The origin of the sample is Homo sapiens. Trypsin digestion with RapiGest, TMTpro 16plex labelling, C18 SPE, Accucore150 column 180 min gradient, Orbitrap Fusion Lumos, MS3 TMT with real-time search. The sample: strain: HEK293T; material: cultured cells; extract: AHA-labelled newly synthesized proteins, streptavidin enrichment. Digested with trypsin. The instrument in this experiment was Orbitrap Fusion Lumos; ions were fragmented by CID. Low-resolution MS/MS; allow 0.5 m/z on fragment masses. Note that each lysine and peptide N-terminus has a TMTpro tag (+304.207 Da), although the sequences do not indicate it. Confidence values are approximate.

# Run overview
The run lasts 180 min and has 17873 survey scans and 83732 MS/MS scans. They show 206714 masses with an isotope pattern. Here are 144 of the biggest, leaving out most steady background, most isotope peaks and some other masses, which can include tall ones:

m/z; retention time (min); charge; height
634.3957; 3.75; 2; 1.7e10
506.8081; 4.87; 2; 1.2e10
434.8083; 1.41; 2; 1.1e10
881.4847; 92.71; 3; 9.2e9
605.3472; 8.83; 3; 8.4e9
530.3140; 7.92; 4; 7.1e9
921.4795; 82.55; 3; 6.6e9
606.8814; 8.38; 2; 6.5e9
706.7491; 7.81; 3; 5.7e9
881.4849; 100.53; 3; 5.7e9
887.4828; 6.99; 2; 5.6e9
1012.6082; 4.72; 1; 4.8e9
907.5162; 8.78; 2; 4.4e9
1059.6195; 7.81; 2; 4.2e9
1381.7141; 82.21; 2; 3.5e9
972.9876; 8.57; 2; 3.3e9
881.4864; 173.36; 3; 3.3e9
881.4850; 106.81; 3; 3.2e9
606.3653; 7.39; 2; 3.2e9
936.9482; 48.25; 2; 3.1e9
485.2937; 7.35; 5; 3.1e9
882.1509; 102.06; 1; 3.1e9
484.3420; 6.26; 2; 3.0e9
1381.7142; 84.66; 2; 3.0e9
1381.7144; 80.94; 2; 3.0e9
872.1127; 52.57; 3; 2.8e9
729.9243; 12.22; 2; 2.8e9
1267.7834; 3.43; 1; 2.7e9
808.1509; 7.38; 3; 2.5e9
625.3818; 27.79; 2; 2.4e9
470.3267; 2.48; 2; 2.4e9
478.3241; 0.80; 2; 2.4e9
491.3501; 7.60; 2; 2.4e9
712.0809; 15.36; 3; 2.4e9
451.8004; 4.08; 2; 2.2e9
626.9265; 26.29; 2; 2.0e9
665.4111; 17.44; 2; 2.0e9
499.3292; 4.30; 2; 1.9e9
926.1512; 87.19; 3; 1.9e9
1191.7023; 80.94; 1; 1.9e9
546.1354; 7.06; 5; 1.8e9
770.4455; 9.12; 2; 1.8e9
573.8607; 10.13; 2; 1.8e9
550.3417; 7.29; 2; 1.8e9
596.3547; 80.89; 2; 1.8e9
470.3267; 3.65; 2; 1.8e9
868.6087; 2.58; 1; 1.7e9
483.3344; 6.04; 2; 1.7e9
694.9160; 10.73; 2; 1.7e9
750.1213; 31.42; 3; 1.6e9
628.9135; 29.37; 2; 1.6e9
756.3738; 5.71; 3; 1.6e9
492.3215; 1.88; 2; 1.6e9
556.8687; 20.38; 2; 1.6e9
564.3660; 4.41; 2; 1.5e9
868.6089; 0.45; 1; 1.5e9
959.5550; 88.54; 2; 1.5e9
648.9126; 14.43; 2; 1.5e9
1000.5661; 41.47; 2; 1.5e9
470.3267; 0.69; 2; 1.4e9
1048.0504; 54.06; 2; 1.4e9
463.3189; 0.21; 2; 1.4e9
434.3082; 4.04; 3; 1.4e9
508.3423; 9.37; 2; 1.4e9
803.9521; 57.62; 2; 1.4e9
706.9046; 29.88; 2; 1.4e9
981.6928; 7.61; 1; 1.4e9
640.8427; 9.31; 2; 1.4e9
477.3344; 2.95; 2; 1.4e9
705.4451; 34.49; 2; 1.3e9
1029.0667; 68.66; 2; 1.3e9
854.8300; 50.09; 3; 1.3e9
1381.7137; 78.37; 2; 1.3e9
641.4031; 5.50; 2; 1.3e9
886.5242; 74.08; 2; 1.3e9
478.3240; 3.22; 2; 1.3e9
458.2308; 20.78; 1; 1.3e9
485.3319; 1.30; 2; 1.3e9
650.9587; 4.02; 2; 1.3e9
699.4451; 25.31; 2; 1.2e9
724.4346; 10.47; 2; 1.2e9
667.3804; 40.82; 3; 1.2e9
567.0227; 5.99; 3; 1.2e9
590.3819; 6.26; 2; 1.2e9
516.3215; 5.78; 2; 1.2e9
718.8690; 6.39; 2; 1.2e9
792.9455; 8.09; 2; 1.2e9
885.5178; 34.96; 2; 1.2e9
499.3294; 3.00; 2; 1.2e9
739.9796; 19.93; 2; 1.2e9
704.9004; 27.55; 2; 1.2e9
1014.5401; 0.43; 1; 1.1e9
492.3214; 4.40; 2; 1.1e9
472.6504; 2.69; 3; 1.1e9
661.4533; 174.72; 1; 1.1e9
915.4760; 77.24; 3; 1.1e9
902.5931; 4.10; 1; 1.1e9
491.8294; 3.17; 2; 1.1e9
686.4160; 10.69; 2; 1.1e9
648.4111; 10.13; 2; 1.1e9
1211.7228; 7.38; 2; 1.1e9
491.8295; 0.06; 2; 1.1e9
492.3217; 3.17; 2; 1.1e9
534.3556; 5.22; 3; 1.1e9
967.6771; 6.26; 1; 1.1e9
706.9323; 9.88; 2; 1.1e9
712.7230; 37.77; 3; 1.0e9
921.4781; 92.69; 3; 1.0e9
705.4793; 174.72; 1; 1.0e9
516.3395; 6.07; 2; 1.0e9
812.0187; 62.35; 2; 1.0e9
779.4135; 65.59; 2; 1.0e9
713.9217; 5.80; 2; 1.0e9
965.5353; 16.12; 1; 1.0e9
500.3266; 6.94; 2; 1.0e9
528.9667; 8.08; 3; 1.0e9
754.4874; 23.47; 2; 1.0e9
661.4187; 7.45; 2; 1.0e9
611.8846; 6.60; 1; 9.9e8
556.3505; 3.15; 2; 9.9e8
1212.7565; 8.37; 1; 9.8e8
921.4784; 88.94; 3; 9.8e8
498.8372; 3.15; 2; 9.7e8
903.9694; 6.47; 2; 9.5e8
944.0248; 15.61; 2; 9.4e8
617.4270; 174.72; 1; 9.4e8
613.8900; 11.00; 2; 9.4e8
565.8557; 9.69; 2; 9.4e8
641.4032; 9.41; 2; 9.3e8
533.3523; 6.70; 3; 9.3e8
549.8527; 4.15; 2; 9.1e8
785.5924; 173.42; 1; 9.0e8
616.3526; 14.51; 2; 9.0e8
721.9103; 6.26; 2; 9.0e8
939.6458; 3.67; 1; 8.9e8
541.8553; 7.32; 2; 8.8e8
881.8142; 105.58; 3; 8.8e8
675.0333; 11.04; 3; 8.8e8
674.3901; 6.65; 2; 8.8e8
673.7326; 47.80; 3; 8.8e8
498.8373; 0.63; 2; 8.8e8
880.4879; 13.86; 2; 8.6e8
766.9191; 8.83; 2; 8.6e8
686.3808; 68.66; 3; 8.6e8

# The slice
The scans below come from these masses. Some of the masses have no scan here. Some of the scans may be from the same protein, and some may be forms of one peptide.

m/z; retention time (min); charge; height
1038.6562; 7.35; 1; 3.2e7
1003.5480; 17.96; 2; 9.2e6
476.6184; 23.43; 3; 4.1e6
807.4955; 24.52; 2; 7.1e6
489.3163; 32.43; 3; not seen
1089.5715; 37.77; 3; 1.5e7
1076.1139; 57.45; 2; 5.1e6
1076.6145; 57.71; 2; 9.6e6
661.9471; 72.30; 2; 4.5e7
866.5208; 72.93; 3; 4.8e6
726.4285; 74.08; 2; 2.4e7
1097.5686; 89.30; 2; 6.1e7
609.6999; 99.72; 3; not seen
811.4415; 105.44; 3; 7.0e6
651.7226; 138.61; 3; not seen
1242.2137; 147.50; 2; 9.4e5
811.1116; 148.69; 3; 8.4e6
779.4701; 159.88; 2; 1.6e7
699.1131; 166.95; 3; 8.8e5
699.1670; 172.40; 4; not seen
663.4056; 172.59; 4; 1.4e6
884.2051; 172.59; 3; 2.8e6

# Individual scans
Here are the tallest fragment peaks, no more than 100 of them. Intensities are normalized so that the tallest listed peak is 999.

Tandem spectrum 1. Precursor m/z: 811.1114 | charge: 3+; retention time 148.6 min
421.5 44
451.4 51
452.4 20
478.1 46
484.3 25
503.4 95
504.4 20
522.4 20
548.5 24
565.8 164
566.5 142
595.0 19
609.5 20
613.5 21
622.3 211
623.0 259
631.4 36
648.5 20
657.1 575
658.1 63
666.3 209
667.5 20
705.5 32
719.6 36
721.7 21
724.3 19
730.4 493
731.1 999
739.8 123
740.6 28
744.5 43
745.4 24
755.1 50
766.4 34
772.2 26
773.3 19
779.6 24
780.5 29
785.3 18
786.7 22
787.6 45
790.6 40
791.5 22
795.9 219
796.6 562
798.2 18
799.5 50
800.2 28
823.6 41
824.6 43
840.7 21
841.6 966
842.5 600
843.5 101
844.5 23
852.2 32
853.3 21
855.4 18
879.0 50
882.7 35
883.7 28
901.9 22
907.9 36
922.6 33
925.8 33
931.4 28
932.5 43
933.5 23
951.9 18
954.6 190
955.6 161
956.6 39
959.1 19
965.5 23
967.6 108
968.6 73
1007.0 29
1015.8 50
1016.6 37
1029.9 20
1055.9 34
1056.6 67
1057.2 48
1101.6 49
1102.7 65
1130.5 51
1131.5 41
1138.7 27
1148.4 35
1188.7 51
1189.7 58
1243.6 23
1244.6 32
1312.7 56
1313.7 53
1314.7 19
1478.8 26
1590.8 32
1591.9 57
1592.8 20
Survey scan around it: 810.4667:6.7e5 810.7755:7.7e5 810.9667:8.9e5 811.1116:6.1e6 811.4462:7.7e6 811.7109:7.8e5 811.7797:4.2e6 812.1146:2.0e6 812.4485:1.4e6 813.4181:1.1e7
Ions assigned: 841.6: y7+, 842.5: y7+ isotope, 657.1: b9-H2O++, 730.4: b10-H2O++, 795.9: b11++, 622.3: b8++, 666.3: b9++, 954.6: y8+, 565.8: b7++, 739.8: b10++, 967.6: b6+, 503.4: y4+, 968.6: b6+ isotope, 1130.5: b7+, 1188.7: y10+, 1101.6: y9+, 744.5: y6+, 823.6: y7-H2O+, 1131.5: b7+ isotope, 790.6: y13++, 631.4: y5+, 1590.8: b11+, 705.5: b4+, 745.4: y6+ isotope, 1243.6: b8+, 504.4: y4+ isotope
Peptide: VTEAFDYLSFLPLQTVQR
Est. probability: 99%
Protein: Fanconi anemia group I protein (FANCI, Q9NVI1)

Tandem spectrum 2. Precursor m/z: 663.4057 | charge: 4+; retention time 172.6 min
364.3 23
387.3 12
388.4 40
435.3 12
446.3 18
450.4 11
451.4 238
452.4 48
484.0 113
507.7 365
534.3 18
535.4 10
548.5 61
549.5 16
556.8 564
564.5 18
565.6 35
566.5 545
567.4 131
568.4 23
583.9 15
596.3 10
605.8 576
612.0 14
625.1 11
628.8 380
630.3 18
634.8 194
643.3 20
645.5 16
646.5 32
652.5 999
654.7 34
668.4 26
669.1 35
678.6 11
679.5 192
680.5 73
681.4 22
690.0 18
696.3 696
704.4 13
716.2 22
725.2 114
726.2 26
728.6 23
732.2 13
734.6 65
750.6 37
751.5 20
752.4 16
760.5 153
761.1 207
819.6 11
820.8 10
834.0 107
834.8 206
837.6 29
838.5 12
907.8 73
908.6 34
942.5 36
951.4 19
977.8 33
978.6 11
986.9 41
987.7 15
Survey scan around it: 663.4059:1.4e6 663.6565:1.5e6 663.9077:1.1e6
Ions assigned: 566.5: y2+, 451.4: y1+, 679.5: y3+, 760.5: b9++, 567.4: y2+ isotope, 725.2: b8++, 834.0: b10++, 907.8: b11++, 680.5: y3+ isotope, 548.5: y2-H2O+, 452.4: y1+ isotope, 986.9: b13++, 750.6: y4+, 837.6: y5+, 751.5: y4+ isotope, 549.5: y2-H2O+ isotope, 838.5: y5+ isotope
Peptide: KSVLEGIIAFFSALDK
Est. probability: 99%
Protein: Fanconi anemia group I protein (FANCI, Q9NVI1)

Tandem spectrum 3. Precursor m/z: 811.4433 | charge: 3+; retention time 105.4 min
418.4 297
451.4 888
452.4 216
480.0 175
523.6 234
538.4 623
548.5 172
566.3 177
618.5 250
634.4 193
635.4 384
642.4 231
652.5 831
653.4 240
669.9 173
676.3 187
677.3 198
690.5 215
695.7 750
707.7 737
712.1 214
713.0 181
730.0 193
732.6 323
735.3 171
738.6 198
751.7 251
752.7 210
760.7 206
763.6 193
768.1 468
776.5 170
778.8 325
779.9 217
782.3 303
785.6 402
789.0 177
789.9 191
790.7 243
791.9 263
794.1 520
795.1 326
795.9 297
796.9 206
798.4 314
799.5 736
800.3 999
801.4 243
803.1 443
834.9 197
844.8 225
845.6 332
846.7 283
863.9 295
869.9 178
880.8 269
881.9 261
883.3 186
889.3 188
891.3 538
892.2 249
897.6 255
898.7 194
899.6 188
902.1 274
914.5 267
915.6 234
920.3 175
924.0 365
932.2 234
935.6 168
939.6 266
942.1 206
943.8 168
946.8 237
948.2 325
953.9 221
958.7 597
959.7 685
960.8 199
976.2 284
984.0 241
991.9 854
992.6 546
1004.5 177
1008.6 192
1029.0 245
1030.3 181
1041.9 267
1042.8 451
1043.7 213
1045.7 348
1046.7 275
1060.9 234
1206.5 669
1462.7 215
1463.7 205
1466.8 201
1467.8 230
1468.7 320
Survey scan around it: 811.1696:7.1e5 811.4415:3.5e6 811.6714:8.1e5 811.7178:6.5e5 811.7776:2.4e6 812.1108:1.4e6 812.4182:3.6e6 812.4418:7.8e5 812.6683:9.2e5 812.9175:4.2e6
Ions assigned: 451.4: y1+, 991.9: b15++, 652.5: y3+, 695.7: b10++, 799.5: y4+, 538.4: y2+, 958.7: b6+, 891.3: b13++, 1045.7: b7+, 845.6: b5+, 948.2: b14++, 732.6: b4+, 1046.7: b7+ isotope, 914.5: y5+, 618.5: b3+, 653.4: y3+ isotope, 452.4: y1+ isotope, 634.4: y3-H2O+
Peptide: SLLNLLSSQEEDFNSK
Est. probability: 99%
Protein: Fanconi anemia group I protein (FANCI, Q9NVI1)

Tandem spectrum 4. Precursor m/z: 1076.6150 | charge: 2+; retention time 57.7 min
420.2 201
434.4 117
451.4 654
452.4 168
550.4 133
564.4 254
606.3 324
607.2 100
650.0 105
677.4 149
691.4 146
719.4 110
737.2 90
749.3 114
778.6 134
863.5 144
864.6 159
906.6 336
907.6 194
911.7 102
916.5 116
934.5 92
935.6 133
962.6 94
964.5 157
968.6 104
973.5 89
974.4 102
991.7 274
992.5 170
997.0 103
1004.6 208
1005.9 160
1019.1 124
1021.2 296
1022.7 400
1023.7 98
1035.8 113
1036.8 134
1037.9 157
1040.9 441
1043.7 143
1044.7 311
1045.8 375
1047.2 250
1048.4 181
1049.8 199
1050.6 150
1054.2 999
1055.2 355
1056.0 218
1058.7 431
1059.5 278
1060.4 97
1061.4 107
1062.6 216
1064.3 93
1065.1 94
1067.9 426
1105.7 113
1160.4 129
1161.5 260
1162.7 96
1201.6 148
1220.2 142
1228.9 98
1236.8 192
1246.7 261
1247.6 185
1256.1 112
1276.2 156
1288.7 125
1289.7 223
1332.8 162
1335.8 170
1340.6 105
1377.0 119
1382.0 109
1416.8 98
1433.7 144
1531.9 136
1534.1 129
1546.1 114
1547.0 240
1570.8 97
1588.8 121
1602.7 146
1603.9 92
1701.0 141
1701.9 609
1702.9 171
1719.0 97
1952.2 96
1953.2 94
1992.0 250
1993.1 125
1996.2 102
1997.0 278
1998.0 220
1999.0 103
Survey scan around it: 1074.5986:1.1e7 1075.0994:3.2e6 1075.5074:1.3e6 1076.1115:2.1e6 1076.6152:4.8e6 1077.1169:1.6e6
Ions assigned: 451.4: y1+, 1701.9: b13+, 1067.9: parent-H2O++, 906.6: a6+, 606.3: b3+, 1547.0: y11+, 1289.7: b9+, 1702.9: b13+ isotope, 452.4: y1+ isotope, 1332.8: y9+, 1602.7: b12+, 691.4: a4+, 863.5: y5+, 1701.0: y13-H2O+, 1531.9: b11+, 550.4: y2+, 434.4: b1+ or y1-NH3+, 916.5: b6-H2O+, 1105.7: y7+, 719.4: b4+, 607.2: b3+ isotope, 1416.8: y10-NH3+, 1719.0: y13+, 934.5: b6+, 1603.9: b12+ isotope
Peptide: EGDLTNLLQ[+0.9840]NQAVK
Est. probability: 50%
Other contenders: EGDLTNLLQN[+0.9840]QAVK (15%); EGDLTNLLQNQ[+0.9840]AVK (10%); EGDLTN[+0.9840]LLQNQAVK (5%)
Protein: Fanconi anemia group I protein (FANCI, Q9NVI1), if the peptide is right

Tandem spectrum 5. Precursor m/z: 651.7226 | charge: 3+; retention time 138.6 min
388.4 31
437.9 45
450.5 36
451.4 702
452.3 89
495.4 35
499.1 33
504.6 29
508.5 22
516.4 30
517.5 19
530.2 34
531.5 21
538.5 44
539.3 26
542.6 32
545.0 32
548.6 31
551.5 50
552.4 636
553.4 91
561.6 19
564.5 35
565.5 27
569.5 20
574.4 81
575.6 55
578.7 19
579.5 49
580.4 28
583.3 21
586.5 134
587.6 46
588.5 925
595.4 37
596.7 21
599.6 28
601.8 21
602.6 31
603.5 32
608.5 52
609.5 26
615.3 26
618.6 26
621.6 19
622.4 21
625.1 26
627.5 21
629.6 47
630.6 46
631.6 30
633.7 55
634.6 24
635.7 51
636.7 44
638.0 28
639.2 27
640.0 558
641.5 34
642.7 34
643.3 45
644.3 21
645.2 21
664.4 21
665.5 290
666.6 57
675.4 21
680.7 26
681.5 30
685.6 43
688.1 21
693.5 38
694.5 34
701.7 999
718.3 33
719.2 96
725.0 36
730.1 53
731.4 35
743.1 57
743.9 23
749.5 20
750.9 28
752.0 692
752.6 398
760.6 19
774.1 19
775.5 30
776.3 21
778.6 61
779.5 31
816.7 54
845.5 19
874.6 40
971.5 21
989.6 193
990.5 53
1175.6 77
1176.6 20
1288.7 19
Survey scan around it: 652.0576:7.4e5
Ions assigned: 701.7: b9++, 588.5: b7++, 451.4: y1+, 752.0: b10++, 552.4: y2+, 665.5: y3+, 989.6: b6+, 719.2: y9++, 553.4: y2+ isotope, 452.3: y1+ isotope, 1175.6: b7+, 778.6: y4+, 666.6: y3+ isotope, 990.5: b6+ isotope, 874.6: b5+, 779.5: y4+ isotope, 1176.6: b7+ isotope, 1288.7: b8+
Peptide: VLEEVDWLITK
Est. probability: 99%
Protein: Fanconi anemia group I protein (FANCI, Q9NVI1)

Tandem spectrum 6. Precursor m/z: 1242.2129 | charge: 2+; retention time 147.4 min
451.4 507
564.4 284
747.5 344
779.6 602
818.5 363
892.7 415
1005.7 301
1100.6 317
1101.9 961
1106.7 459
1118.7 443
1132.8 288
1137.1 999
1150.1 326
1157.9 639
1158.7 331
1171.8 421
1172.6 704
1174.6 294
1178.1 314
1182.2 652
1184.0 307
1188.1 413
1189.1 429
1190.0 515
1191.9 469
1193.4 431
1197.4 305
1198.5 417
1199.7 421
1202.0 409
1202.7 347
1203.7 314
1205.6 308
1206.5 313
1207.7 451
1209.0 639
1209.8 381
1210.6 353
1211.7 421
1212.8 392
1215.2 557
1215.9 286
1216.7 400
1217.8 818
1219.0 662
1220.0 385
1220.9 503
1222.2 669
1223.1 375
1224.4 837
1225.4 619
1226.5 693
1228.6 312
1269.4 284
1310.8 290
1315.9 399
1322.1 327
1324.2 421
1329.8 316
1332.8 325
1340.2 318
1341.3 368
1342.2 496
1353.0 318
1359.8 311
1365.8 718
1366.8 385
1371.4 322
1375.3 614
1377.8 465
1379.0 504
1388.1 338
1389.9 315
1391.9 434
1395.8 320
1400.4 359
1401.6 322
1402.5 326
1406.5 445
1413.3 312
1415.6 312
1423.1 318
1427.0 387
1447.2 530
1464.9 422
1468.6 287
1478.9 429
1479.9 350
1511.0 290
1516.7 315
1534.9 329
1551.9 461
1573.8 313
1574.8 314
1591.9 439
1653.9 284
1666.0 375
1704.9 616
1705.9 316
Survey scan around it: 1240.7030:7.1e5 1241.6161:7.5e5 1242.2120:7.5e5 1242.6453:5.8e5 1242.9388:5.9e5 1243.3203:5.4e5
Ions assigned: 1365.8: y9+, 1704.9: b13+, 779.6: y4+, 451.4: y1+, 1377.8: b10+, 1551.9: y11+, 1106.7: y7+, 1118.7: b8+, 1591.9: b12+, 1478.9: b11+, 1464.9: y10+, 892.7: y5+, 1366.8: y9+ isotope, 1666.0: y12+, 818.5: b5+, 1479.9: b11+ isotope, 747.5: b4+, 1705.9: b13+ isotope, 1005.7: y6+, 564.4: y2+
Peptide: NSQLANSVMQTLLSQLK
Est. probability: 99%
Protein: Fanconi anemia group I protein (FANCI, Q9NVI1)

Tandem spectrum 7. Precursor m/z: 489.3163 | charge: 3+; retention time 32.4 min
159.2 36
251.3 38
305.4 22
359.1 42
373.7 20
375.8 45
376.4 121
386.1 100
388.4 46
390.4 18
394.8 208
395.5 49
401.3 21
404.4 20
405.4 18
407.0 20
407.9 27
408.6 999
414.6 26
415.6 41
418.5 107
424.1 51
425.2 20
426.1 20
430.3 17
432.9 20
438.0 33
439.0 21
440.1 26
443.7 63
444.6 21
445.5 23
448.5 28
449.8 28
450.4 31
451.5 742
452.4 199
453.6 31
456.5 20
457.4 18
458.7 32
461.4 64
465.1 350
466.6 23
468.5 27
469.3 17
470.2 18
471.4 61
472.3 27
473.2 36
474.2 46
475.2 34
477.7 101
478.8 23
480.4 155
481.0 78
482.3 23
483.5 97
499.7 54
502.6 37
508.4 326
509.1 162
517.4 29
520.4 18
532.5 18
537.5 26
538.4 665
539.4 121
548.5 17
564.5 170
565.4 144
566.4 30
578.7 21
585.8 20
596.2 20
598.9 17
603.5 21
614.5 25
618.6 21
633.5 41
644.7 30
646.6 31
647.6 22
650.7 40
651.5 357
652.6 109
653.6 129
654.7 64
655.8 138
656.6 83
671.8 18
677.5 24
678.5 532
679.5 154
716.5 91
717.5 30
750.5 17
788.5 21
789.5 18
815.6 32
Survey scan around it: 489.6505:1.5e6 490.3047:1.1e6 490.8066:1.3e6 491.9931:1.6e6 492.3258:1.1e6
Ions assigned: 408.6: b4++, 451.5: y5++ or y1+, 538.4: y2+, 678.5: b3+, 651.5: y3+, 465.1: b5++, 394.8: y4++, 679.5: b3+ isotope, 539.4: y2+ isotope, 652.6: y3+ isotope, 483.5: parent-H2O+++, 633.5: y3-H2O+, 815.6: b4+, 537.5: a2+, 788.5: y4+
Peptide: FLIHLSK
Est. probability: 99%
Protein: Fanconi anemia group I protein (FANCI, Q9NVI1)

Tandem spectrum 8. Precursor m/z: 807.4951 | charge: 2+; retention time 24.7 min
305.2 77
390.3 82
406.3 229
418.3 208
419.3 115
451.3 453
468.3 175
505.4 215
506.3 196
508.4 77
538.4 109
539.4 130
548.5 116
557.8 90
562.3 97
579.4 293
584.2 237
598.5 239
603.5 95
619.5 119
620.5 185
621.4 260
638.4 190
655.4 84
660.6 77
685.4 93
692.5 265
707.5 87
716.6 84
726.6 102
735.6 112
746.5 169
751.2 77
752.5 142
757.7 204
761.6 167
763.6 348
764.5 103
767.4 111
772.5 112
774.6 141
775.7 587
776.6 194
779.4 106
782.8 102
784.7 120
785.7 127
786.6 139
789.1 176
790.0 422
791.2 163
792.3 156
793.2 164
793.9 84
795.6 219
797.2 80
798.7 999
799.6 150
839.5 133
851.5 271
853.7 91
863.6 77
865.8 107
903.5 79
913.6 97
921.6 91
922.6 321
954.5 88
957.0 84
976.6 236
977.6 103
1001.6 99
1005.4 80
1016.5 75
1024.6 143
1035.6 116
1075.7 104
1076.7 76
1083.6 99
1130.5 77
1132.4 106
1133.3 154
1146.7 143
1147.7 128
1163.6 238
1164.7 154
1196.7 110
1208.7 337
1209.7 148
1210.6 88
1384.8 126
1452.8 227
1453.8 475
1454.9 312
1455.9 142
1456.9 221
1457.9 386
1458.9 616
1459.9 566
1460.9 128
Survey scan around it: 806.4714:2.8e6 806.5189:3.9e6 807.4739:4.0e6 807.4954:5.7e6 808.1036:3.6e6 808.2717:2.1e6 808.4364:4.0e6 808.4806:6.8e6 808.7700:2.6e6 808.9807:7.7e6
Ions assigned: 798.7: parent-H2O++, 451.3: y1+, 763.6: y4+, 922.6: b6+, 579.4: y2+, 851.5: b5+, 692.5: y3+, 1163.6: b8+, 976.6: y6+, 638.4: b3+, 620.5: b3-H2O+, 468.3: b1+, 746.5: y4-NH3+, 1164.7: b8+ isotope, 1146.7: y8+, 752.5: b4+, 539.4: b2+, 1147.7: y8+ isotope, 1035.6: b7+, 538.4: y7++, 1075.7: y7+, 764.5: y4+ isotope, 977.6: y6+ isotope, 562.3: y2-NH3+, 1076.7: y7+ isotope
Peptide: YAVNVALQK
Est. probability: 99%
Protein: Fanconi anemia group I protein (FANCI, Q9NVI1)

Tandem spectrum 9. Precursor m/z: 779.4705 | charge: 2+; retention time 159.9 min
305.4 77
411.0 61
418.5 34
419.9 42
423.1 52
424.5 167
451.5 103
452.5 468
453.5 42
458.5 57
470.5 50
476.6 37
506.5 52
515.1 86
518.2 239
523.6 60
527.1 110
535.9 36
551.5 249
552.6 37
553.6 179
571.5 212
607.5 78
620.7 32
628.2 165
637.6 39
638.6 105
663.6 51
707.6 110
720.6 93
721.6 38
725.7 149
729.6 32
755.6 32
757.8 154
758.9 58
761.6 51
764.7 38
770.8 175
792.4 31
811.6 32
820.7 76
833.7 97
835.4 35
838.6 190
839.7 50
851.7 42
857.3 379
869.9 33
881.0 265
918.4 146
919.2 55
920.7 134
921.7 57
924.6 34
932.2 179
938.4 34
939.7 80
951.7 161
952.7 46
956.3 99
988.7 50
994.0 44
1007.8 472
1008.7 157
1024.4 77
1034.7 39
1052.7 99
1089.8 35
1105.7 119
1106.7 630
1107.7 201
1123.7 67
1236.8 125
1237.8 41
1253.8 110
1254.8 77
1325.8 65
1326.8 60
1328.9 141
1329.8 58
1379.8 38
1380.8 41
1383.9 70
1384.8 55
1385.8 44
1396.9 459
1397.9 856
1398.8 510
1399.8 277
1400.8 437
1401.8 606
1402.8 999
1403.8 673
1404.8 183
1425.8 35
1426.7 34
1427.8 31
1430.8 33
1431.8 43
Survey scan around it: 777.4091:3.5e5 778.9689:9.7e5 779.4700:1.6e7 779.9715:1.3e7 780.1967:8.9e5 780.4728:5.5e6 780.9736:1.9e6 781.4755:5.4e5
Ions assigned: 1106.7: y10+, 1007.8: y9+, 452.5: b1+, 551.5: b2+, 1107.7: y10+ isotope, 838.6: b5+, 770.8: parent-H2O++, 424.5: a1+, 951.7: b6+, 1008.7: y9+ isotope, 725.7: b4+, 920.7: y8+, 1236.8: b9+, 1105.7: b8-H2O+, 707.6: b4-H2O+, 638.6: b3+, 1052.7: b7+, 833.7: y7+, 720.6: y6+, 607.5: y5+, 305.4: y2-NH3+, 820.7: b5-H2O+, 1383.9: b10+, 1123.7: b8+, 523.6: a2+, 921.7: y8+ isotope, 1384.8: b10+ isotope, 506.5: y4+, 839.7: b5+ isotope, 952.7: b6+ isotope, 453.5: b1+ isotope, 1237.8: b9+ isotope, 1034.7: b7-H2O+, 721.6: y6+ isotope, 552.6: b2+ isotope, 1089.8: y10-NH3+, 418.5: y3-NH3+, 620.7: b3-H2O+
Peptide: FVSSLLTALFR
Est. probability: 99%
Protein: Fanconi anemia group I protein (FANCI, Q9NVI1)

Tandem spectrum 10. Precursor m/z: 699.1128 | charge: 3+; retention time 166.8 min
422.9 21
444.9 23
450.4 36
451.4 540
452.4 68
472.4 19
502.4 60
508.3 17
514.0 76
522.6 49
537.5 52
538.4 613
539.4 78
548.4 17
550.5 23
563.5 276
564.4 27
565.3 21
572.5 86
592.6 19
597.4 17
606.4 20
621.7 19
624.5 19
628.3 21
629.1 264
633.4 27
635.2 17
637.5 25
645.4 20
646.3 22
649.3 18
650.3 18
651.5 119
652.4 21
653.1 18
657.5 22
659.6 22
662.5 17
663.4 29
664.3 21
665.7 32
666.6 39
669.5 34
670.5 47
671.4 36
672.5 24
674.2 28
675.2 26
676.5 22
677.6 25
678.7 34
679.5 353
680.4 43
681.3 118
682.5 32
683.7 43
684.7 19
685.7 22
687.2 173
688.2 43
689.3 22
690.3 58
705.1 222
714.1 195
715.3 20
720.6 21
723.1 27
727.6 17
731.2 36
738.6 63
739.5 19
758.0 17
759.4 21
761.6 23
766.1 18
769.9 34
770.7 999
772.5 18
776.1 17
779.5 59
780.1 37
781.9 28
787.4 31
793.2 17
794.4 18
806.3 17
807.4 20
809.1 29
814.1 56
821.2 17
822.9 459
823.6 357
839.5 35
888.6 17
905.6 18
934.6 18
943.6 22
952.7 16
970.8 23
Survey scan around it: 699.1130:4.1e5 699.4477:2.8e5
Ions assigned: 770.7: b12-H2O++, 538.4: y2+, 451.4: y1+, 822.9: b13++, 679.5: b10++, 563.5: b8-H2O++, 629.1: b9++, 714.1: b11-H2O++, 651.5: y3+, 572.5: b8++, 539.4: y2+ isotope, 452.4: y1+ isotope, 738.6: y4+, 839.5: y5+, 652.4: y3+ isotope, 739.5: y4+ isotope
Peptide: EALLLVTVLTSLSK
Est. probability: 99%
Protein: Fanconi anemia group I protein (FANCI, Q9NVI1)

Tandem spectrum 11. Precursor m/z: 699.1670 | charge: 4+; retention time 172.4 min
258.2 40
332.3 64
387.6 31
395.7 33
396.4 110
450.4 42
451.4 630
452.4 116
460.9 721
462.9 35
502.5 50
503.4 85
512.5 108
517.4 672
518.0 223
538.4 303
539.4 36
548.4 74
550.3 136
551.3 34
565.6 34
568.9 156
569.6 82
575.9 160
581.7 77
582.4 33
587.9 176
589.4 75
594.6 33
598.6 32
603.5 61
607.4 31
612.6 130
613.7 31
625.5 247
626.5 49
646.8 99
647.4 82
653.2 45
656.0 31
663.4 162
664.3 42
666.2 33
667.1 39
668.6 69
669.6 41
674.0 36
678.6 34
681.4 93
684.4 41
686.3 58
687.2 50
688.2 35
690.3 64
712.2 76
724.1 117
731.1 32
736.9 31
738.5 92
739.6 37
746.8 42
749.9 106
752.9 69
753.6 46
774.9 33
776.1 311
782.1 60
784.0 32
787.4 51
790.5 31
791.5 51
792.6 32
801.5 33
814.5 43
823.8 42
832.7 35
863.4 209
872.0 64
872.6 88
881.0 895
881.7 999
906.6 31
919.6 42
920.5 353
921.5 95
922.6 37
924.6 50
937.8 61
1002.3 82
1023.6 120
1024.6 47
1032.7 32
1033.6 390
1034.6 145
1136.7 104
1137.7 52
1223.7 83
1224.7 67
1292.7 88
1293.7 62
Ions assigned: 881.0: y13++, 460.9: b5++, 517.4: b6++, 451.4: y1+, 1033.6: b6+, 920.5: b5+, 538.4: y2+, 625.5: y3+, 663.4: b3+, 1034.6: b6+ isotope, 550.3: b2+, 452.4: y1+ isotope, 396.4: b4++, 921.5: b5+ isotope, 738.5: y4+, 1002.3: y15++, 937.8: y14++, 791.5: b4+, 626.5: y3+ isotope, 664.3: b3+ isotope, 739.6: y4+ isotope, 539.4: y2+ isotope, 832.7: y12++, 551.3: b2+ isotope, 792.6: b4+ isotope, 784.0: y11++, 607.4: y3-H2O+
Peptide: MNLQEIPPLVYQLLVLSSK
Est. probability: 99%
Protein: Fanconi anemia group I protein (FANCI, Q9NVI1)

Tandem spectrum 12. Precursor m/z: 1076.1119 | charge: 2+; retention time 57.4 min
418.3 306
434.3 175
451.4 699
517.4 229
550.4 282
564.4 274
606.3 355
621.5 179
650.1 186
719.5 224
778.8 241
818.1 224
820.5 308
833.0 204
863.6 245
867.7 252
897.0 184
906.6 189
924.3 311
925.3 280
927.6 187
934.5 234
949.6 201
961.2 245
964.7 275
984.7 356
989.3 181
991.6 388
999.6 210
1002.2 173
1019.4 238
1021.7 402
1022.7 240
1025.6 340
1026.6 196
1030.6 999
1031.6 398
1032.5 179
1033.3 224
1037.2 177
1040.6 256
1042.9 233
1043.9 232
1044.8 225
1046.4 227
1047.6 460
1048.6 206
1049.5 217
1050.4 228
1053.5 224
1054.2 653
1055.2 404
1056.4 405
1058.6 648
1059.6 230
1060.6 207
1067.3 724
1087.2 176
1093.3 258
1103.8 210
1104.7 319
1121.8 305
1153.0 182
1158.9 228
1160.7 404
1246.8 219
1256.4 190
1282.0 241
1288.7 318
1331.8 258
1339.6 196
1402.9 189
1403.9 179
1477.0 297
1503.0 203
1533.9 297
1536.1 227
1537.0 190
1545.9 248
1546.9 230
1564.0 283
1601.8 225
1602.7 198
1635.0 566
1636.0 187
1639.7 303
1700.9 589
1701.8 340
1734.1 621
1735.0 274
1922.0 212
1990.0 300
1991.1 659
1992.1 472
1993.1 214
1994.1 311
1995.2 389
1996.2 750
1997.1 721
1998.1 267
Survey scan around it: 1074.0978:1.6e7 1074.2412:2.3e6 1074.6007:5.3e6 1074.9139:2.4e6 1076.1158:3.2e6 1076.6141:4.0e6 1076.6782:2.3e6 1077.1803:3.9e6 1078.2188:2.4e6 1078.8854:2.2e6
Ions assigned: 1030.6: b7-NH3+, 1067.3: parent-H2O++, 451.4: y1+, 1700.9: b13+, 1047.6: b7+, 1160.7: b8+, 1031.6: b7-NH3+ isotope, 991.6: y6+, 606.3: b3+, 1701.8: b13+ isotope, 1104.7: y7+, 1288.7: b9+, 820.5: b5+, 550.4: y2+, 1331.8: y9+, 1545.9: y11+, 863.6: y5+, 934.5: b6+, 1546.9: y11+ isotope, 1601.8: b12+, 719.5: b4+, 1048.6: b7+ isotope, 1602.7: b12+ isotope, 1402.9: b10+, 906.6: a6+, 1403.9: b10+ isotope, 621.5: y3+, 434.3: b1+ or y1-NH3+
Peptide: EGDLTNLLQNQAVK
Est. probability: 99%
Protein: Fanconi anemia group I protein (FANCI, Q9NVI1)

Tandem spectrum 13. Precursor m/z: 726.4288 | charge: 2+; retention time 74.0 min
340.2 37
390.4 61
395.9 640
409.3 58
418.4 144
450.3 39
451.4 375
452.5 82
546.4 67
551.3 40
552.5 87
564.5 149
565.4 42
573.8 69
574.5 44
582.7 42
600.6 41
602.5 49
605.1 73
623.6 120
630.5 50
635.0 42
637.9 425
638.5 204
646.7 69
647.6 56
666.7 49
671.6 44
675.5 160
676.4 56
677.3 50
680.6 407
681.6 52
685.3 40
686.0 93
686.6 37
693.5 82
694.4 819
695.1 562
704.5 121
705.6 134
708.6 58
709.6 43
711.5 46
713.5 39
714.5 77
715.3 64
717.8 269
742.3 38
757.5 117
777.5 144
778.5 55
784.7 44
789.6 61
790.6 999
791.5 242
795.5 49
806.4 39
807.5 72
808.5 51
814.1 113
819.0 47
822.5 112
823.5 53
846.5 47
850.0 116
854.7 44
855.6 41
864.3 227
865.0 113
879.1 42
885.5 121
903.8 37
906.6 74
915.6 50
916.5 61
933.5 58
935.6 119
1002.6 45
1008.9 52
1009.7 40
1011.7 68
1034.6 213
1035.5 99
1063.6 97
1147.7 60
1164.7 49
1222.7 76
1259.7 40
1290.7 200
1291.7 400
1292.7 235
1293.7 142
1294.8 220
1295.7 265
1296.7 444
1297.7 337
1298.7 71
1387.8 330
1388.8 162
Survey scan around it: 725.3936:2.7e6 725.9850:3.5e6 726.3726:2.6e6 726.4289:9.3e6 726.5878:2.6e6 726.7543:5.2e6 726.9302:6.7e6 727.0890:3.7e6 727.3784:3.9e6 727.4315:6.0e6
Ions assigned: 717.8: parent-H2O++, 1034.6: y8+, 675.5: b3+, 777.5: y6+, 418.4: b1+, 935.6: b5+, 822.5: b4+, 1035.5: y8+ isotope, 1063.6: b6+, 906.6: y7+, 546.4: b2+, 390.4: a1+, 1147.7: b7-NH3+, 676.4: b3+ isotope, 778.5: y6+ isotope, 823.5: b4+ isotope, 630.5: y5+, 1164.7: b7+, 1259.7: b8-H2O+
Peptide: LQEFLQTLR
Est. probability: 90%
Protein: Fanconi anemia group I protein (FANCI, Q9NVI1)

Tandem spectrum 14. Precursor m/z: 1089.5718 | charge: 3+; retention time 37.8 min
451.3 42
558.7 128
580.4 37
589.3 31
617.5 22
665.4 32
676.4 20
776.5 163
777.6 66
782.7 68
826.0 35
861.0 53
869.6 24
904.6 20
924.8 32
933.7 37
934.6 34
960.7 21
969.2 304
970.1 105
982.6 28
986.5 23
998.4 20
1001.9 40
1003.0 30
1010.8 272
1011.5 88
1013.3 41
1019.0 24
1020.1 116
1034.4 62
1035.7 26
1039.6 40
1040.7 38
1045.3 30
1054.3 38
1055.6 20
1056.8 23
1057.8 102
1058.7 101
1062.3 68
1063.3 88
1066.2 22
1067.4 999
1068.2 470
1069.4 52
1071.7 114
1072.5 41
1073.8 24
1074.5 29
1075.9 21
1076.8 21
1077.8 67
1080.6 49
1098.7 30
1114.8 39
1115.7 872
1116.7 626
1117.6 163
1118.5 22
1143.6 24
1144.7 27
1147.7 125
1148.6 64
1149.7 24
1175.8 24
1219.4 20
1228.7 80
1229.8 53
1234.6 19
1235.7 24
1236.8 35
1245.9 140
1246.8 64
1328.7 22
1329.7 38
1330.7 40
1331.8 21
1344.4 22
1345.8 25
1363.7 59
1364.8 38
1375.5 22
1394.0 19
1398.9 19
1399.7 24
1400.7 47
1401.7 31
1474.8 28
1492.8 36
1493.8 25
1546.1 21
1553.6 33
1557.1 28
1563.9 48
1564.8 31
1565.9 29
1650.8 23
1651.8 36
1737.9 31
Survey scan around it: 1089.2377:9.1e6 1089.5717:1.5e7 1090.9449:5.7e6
Ions assigned: 1067.4: b18-H2O++, 1115.7: y7+, 969.2: b16++, 1010.8: b17-H2O++, 776.5: y4+, 1245.9: b21++, 558.7: y7++, 1147.7: b8+, 1228.7: y8+, 777.6: y4+ isotope, 1148.6: b8+ isotope, 1363.7: b10+, 1229.8: y8+ isotope, 1563.9: b12+, 1400.7: y10+, 451.3: y1+, 1364.8: b10+ isotope, 1329.7: y9+, 580.4: y2+, 1492.8: b11+, 1564.8: b12+ isotope, 1737.9: b14+, 589.3: b3+, 1401.7: y10+ isotope, 1493.8: b11+ isotope, 1345.8: b10-H2O+, 1650.8: b13+, 676.4: b4+, 904.6: y5+, 1234.6: b9+
Peptide: GQVSQETLSEEASSQATLPNQPVEK picked at isotope +1
Est. probability: 70%
Other contenders: GQVSQETLSEEASSQ[+0.9840]ATLPNQPVEK (10%); GQVSQETLSEEASSQATLPN[+0.9840]QPVEK (5%)
Protein: Fanconi anemia group I protein (FANCI, Q9NVI1)

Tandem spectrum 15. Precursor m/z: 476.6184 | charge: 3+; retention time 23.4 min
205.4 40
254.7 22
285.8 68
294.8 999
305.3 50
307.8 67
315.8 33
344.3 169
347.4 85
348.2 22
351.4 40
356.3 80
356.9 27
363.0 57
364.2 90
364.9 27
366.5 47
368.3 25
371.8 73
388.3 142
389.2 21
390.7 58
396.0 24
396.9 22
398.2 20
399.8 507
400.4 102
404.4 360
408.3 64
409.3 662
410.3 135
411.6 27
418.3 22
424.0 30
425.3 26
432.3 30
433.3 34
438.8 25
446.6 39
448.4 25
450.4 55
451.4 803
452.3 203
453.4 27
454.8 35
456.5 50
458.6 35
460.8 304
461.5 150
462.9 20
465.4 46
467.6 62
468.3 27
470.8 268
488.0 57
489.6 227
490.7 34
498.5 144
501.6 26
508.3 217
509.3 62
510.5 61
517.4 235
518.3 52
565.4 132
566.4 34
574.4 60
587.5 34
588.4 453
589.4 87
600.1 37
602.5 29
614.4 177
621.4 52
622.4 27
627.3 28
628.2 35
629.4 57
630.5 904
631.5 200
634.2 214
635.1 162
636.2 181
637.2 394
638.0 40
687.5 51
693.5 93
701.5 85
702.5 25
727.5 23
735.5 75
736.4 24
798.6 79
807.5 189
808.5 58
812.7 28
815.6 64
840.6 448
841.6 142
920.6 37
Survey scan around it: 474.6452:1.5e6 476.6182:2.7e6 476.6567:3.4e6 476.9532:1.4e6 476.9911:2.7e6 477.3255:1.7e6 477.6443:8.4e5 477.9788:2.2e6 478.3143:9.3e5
Ions assigned: 409.3: y3+, 404.4: b4++, 460.8: b5++, 470.8: parent-H2O+++, 508.3: y4+, 807.5: b4+, 410.3: y3+ isotope, 565.4: b2+, 693.5: b3+, 347.4: b3++, 735.5: y6+, 509.3: y4+ isotope, 808.5: b4+ isotope, 621.4: y5+, 920.6: b5+, 566.4: b2+ isotope, 622.4: y5+ isotope, 736.4: y6+ isotope
Peptide: FLQNLVPHR
Est. probability: 99%
Protein: Fanconi anemia group I protein (FANCI, Q9NVI1)

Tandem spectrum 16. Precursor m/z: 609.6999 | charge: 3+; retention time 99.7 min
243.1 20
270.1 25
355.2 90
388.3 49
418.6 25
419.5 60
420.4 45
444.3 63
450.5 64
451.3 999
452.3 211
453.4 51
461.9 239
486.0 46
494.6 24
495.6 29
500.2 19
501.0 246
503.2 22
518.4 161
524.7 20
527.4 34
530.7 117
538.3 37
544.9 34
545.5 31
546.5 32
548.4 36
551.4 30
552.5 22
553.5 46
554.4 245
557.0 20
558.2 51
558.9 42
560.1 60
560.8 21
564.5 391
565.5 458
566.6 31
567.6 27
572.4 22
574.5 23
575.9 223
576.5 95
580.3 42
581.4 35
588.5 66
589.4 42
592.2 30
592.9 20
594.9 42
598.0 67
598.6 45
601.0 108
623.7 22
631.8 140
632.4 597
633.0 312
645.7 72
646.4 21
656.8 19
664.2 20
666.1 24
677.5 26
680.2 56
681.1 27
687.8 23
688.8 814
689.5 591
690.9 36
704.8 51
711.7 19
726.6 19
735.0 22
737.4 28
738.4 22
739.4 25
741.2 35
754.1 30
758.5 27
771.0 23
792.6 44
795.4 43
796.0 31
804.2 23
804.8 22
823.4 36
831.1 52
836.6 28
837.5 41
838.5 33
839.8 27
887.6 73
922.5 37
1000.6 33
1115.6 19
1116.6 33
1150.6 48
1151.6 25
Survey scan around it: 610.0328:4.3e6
Ions assigned: 451.3: y1+, 688.8: b9++ or y9++, 632.4: b8++, 564.5: y2+, 461.9: b5++, 575.9: b7++, 518.4: b6++, 1150.6: b7+, 792.6: y4+, 580.3: b2+, 922.5: b5+, 823.4: b4+, 1151.6: b7+ isotope
Peptide: FQDQVLDLLK
Est. probability: 99%
Protein: Fanconi anemia group I protein (FANCI, Q9NVI1)

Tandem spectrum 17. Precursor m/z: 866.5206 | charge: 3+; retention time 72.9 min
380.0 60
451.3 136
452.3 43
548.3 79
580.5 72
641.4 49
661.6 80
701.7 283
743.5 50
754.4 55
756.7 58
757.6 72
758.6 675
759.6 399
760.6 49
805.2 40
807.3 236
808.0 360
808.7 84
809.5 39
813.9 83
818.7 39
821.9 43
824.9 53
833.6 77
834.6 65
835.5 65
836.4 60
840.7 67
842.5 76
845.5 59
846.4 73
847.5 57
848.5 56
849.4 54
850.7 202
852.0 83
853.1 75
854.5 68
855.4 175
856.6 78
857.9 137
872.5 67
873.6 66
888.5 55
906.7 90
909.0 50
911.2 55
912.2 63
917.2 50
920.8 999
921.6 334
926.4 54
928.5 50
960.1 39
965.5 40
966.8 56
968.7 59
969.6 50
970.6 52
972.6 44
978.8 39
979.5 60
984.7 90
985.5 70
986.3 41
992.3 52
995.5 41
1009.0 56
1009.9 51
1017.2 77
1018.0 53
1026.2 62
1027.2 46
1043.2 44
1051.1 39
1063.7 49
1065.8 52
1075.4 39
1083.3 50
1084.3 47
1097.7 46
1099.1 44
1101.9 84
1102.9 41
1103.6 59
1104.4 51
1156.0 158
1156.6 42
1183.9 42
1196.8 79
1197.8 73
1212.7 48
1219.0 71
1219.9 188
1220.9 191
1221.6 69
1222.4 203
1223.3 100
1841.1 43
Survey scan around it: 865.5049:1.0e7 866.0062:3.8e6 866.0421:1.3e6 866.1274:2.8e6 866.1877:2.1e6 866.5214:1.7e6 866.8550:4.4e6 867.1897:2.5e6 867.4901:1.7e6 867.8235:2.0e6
Ions assigned: 920.8: b10++, 758.6: y4+, 759.6: y4+ isotope, 701.7: b6++, 807.3: b8++, 451.3: y1+, 984.7: y6+, 661.6: y3+, 1196.8: y8+, 1197.8: y8+ isotope, 580.5: b2+, 872.5: b4+, 743.5: b3+, 1083.3: y13++, 452.3: y1+ isotope
Peptide: QFYEPKPDLLPPLK
Est. probability: 99%
Protein: Fanconi anemia group I protein (FANCI, Q9NVI1)

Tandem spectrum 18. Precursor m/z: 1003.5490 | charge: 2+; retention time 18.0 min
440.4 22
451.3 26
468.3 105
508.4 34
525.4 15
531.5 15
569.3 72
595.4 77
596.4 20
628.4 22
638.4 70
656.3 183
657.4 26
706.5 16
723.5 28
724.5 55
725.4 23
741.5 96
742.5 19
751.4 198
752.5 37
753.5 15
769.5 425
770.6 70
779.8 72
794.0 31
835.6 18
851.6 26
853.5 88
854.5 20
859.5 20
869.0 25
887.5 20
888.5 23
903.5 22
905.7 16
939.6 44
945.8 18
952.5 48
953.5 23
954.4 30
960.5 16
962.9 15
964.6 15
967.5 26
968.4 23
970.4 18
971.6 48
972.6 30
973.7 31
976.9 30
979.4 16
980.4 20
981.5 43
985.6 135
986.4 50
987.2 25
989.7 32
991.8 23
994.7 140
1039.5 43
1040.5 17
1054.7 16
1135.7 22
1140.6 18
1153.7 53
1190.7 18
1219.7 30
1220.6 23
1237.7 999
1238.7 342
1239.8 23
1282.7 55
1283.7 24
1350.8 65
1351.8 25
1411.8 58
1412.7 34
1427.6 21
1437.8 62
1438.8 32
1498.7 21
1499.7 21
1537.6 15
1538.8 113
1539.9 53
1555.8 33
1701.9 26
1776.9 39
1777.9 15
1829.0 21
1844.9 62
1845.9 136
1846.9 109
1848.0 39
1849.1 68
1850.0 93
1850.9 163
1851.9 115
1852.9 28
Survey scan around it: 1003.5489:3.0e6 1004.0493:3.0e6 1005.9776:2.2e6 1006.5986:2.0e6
Ions assigned: 1237.7: y9+, 769.5: b4+, 1238.7: y9+ isotope, 751.4: b4-H2O+, 656.3: b3+, 994.7: parent-H2O++, 1538.8: y12+, 468.3: b1+, 741.5: a4+, 853.5: y5+, 595.4: y3+, 569.3: b2+, 638.4: b3-H2O+, 770.6: b4+ isotope, 1350.8: y10+, 1437.8: y11+, 1411.8: b10+, 1282.7: b9+, 724.5: y4+, 1539.9: y12+ isotope, 1153.7: b8+, 952.5: y6+, 939.6: a6+, 1039.5: y7+, 752.5: b4-H2O+ isotope, 508.4: y2+, 1412.7: b10+ isotope, 1555.8: b12+, 1438.8: y11+ isotope, 1219.7: y9-H2O+, 967.5: b6+, 451.3: y1+, 657.4: b3+ isotope, 1351.8: y10+ isotope, 1283.7: b9+ isotope, 725.4: y4+ isotope, 953.5: y6+ isotope, 1135.7: b8-H2O+, 440.4: a1+, 628.4: a3+, 1498.7: b11+, 1499.7: b11+ isotope, 596.4: y3+ isotope, 854.5: y5+ isotope, 1040.5: y7+ isotope, 1054.7: b7+
Peptide: YTSIPTSVEESGK
Est. probability: 99%
Protein: Fanconi anemia group I protein (FANCI, Q9NVI1)

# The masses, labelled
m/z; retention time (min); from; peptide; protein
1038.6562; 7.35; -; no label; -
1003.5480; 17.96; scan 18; YTSIPTSVEESGK; FANCI
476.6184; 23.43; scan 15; FLQNLVPHR; FANCI
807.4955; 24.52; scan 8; YAVNVALQK; FANCI
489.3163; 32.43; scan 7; FLIHLSK; FANCI
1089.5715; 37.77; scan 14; GQVSQETLSEEASSQATLPNQPVEK picked at isotope +1 (modification uncertain); FANCI
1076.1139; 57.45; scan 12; EGDLTNLLQNQAVK; FANCI
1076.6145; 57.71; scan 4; EGDLTNLLQ[+0.9840]NQAVK (uncertain); FANCI, if the peptide is right
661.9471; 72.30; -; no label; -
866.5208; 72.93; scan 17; QFYEPKPDLLPPLK; FANCI
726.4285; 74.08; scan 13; LQEFLQTLR; FANCI
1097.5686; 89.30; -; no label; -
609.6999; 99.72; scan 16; FQDQVLDLLK; FANCI
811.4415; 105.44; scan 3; SLLNLLSSQEEDFNSK; FANCI
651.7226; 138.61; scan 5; VLEEVDWLITK; FANCI
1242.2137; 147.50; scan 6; NSQLANSVMQTLLSQLK; FANCI
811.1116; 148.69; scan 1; VTEAFDYLSFLPLQTVQR; FANCI
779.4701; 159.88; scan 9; FVSSLLTALFR; FANCI
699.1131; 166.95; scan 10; EALLLVTVLTSLSK; FANCI
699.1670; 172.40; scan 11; MNLQEIPPLVYQLLVLSSK; FANCI
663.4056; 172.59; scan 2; KSVLEGIIAFFSALDK; FANCI
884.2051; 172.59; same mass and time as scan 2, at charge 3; KSVLEGIIAFFSALDK; FANCI

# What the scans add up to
- Scans 1, 2, 3, 5, 6, 7, 8, 9, 10, 11, 12, 13, 14, 15, 16, 17 and 18: 17 peptides of Fanconi anemia group I protein (FANCI, Q9NVI1). These scans cover residues 17-39, 205-223, 227-242, 322-331, 349-357, 481-498, 616-646, 809-819, 841-849, 885-897, 965-994, 1095-1105, 1108-1132 and 1263-1269 of its 1328 residues. Scan 4 may belong here too.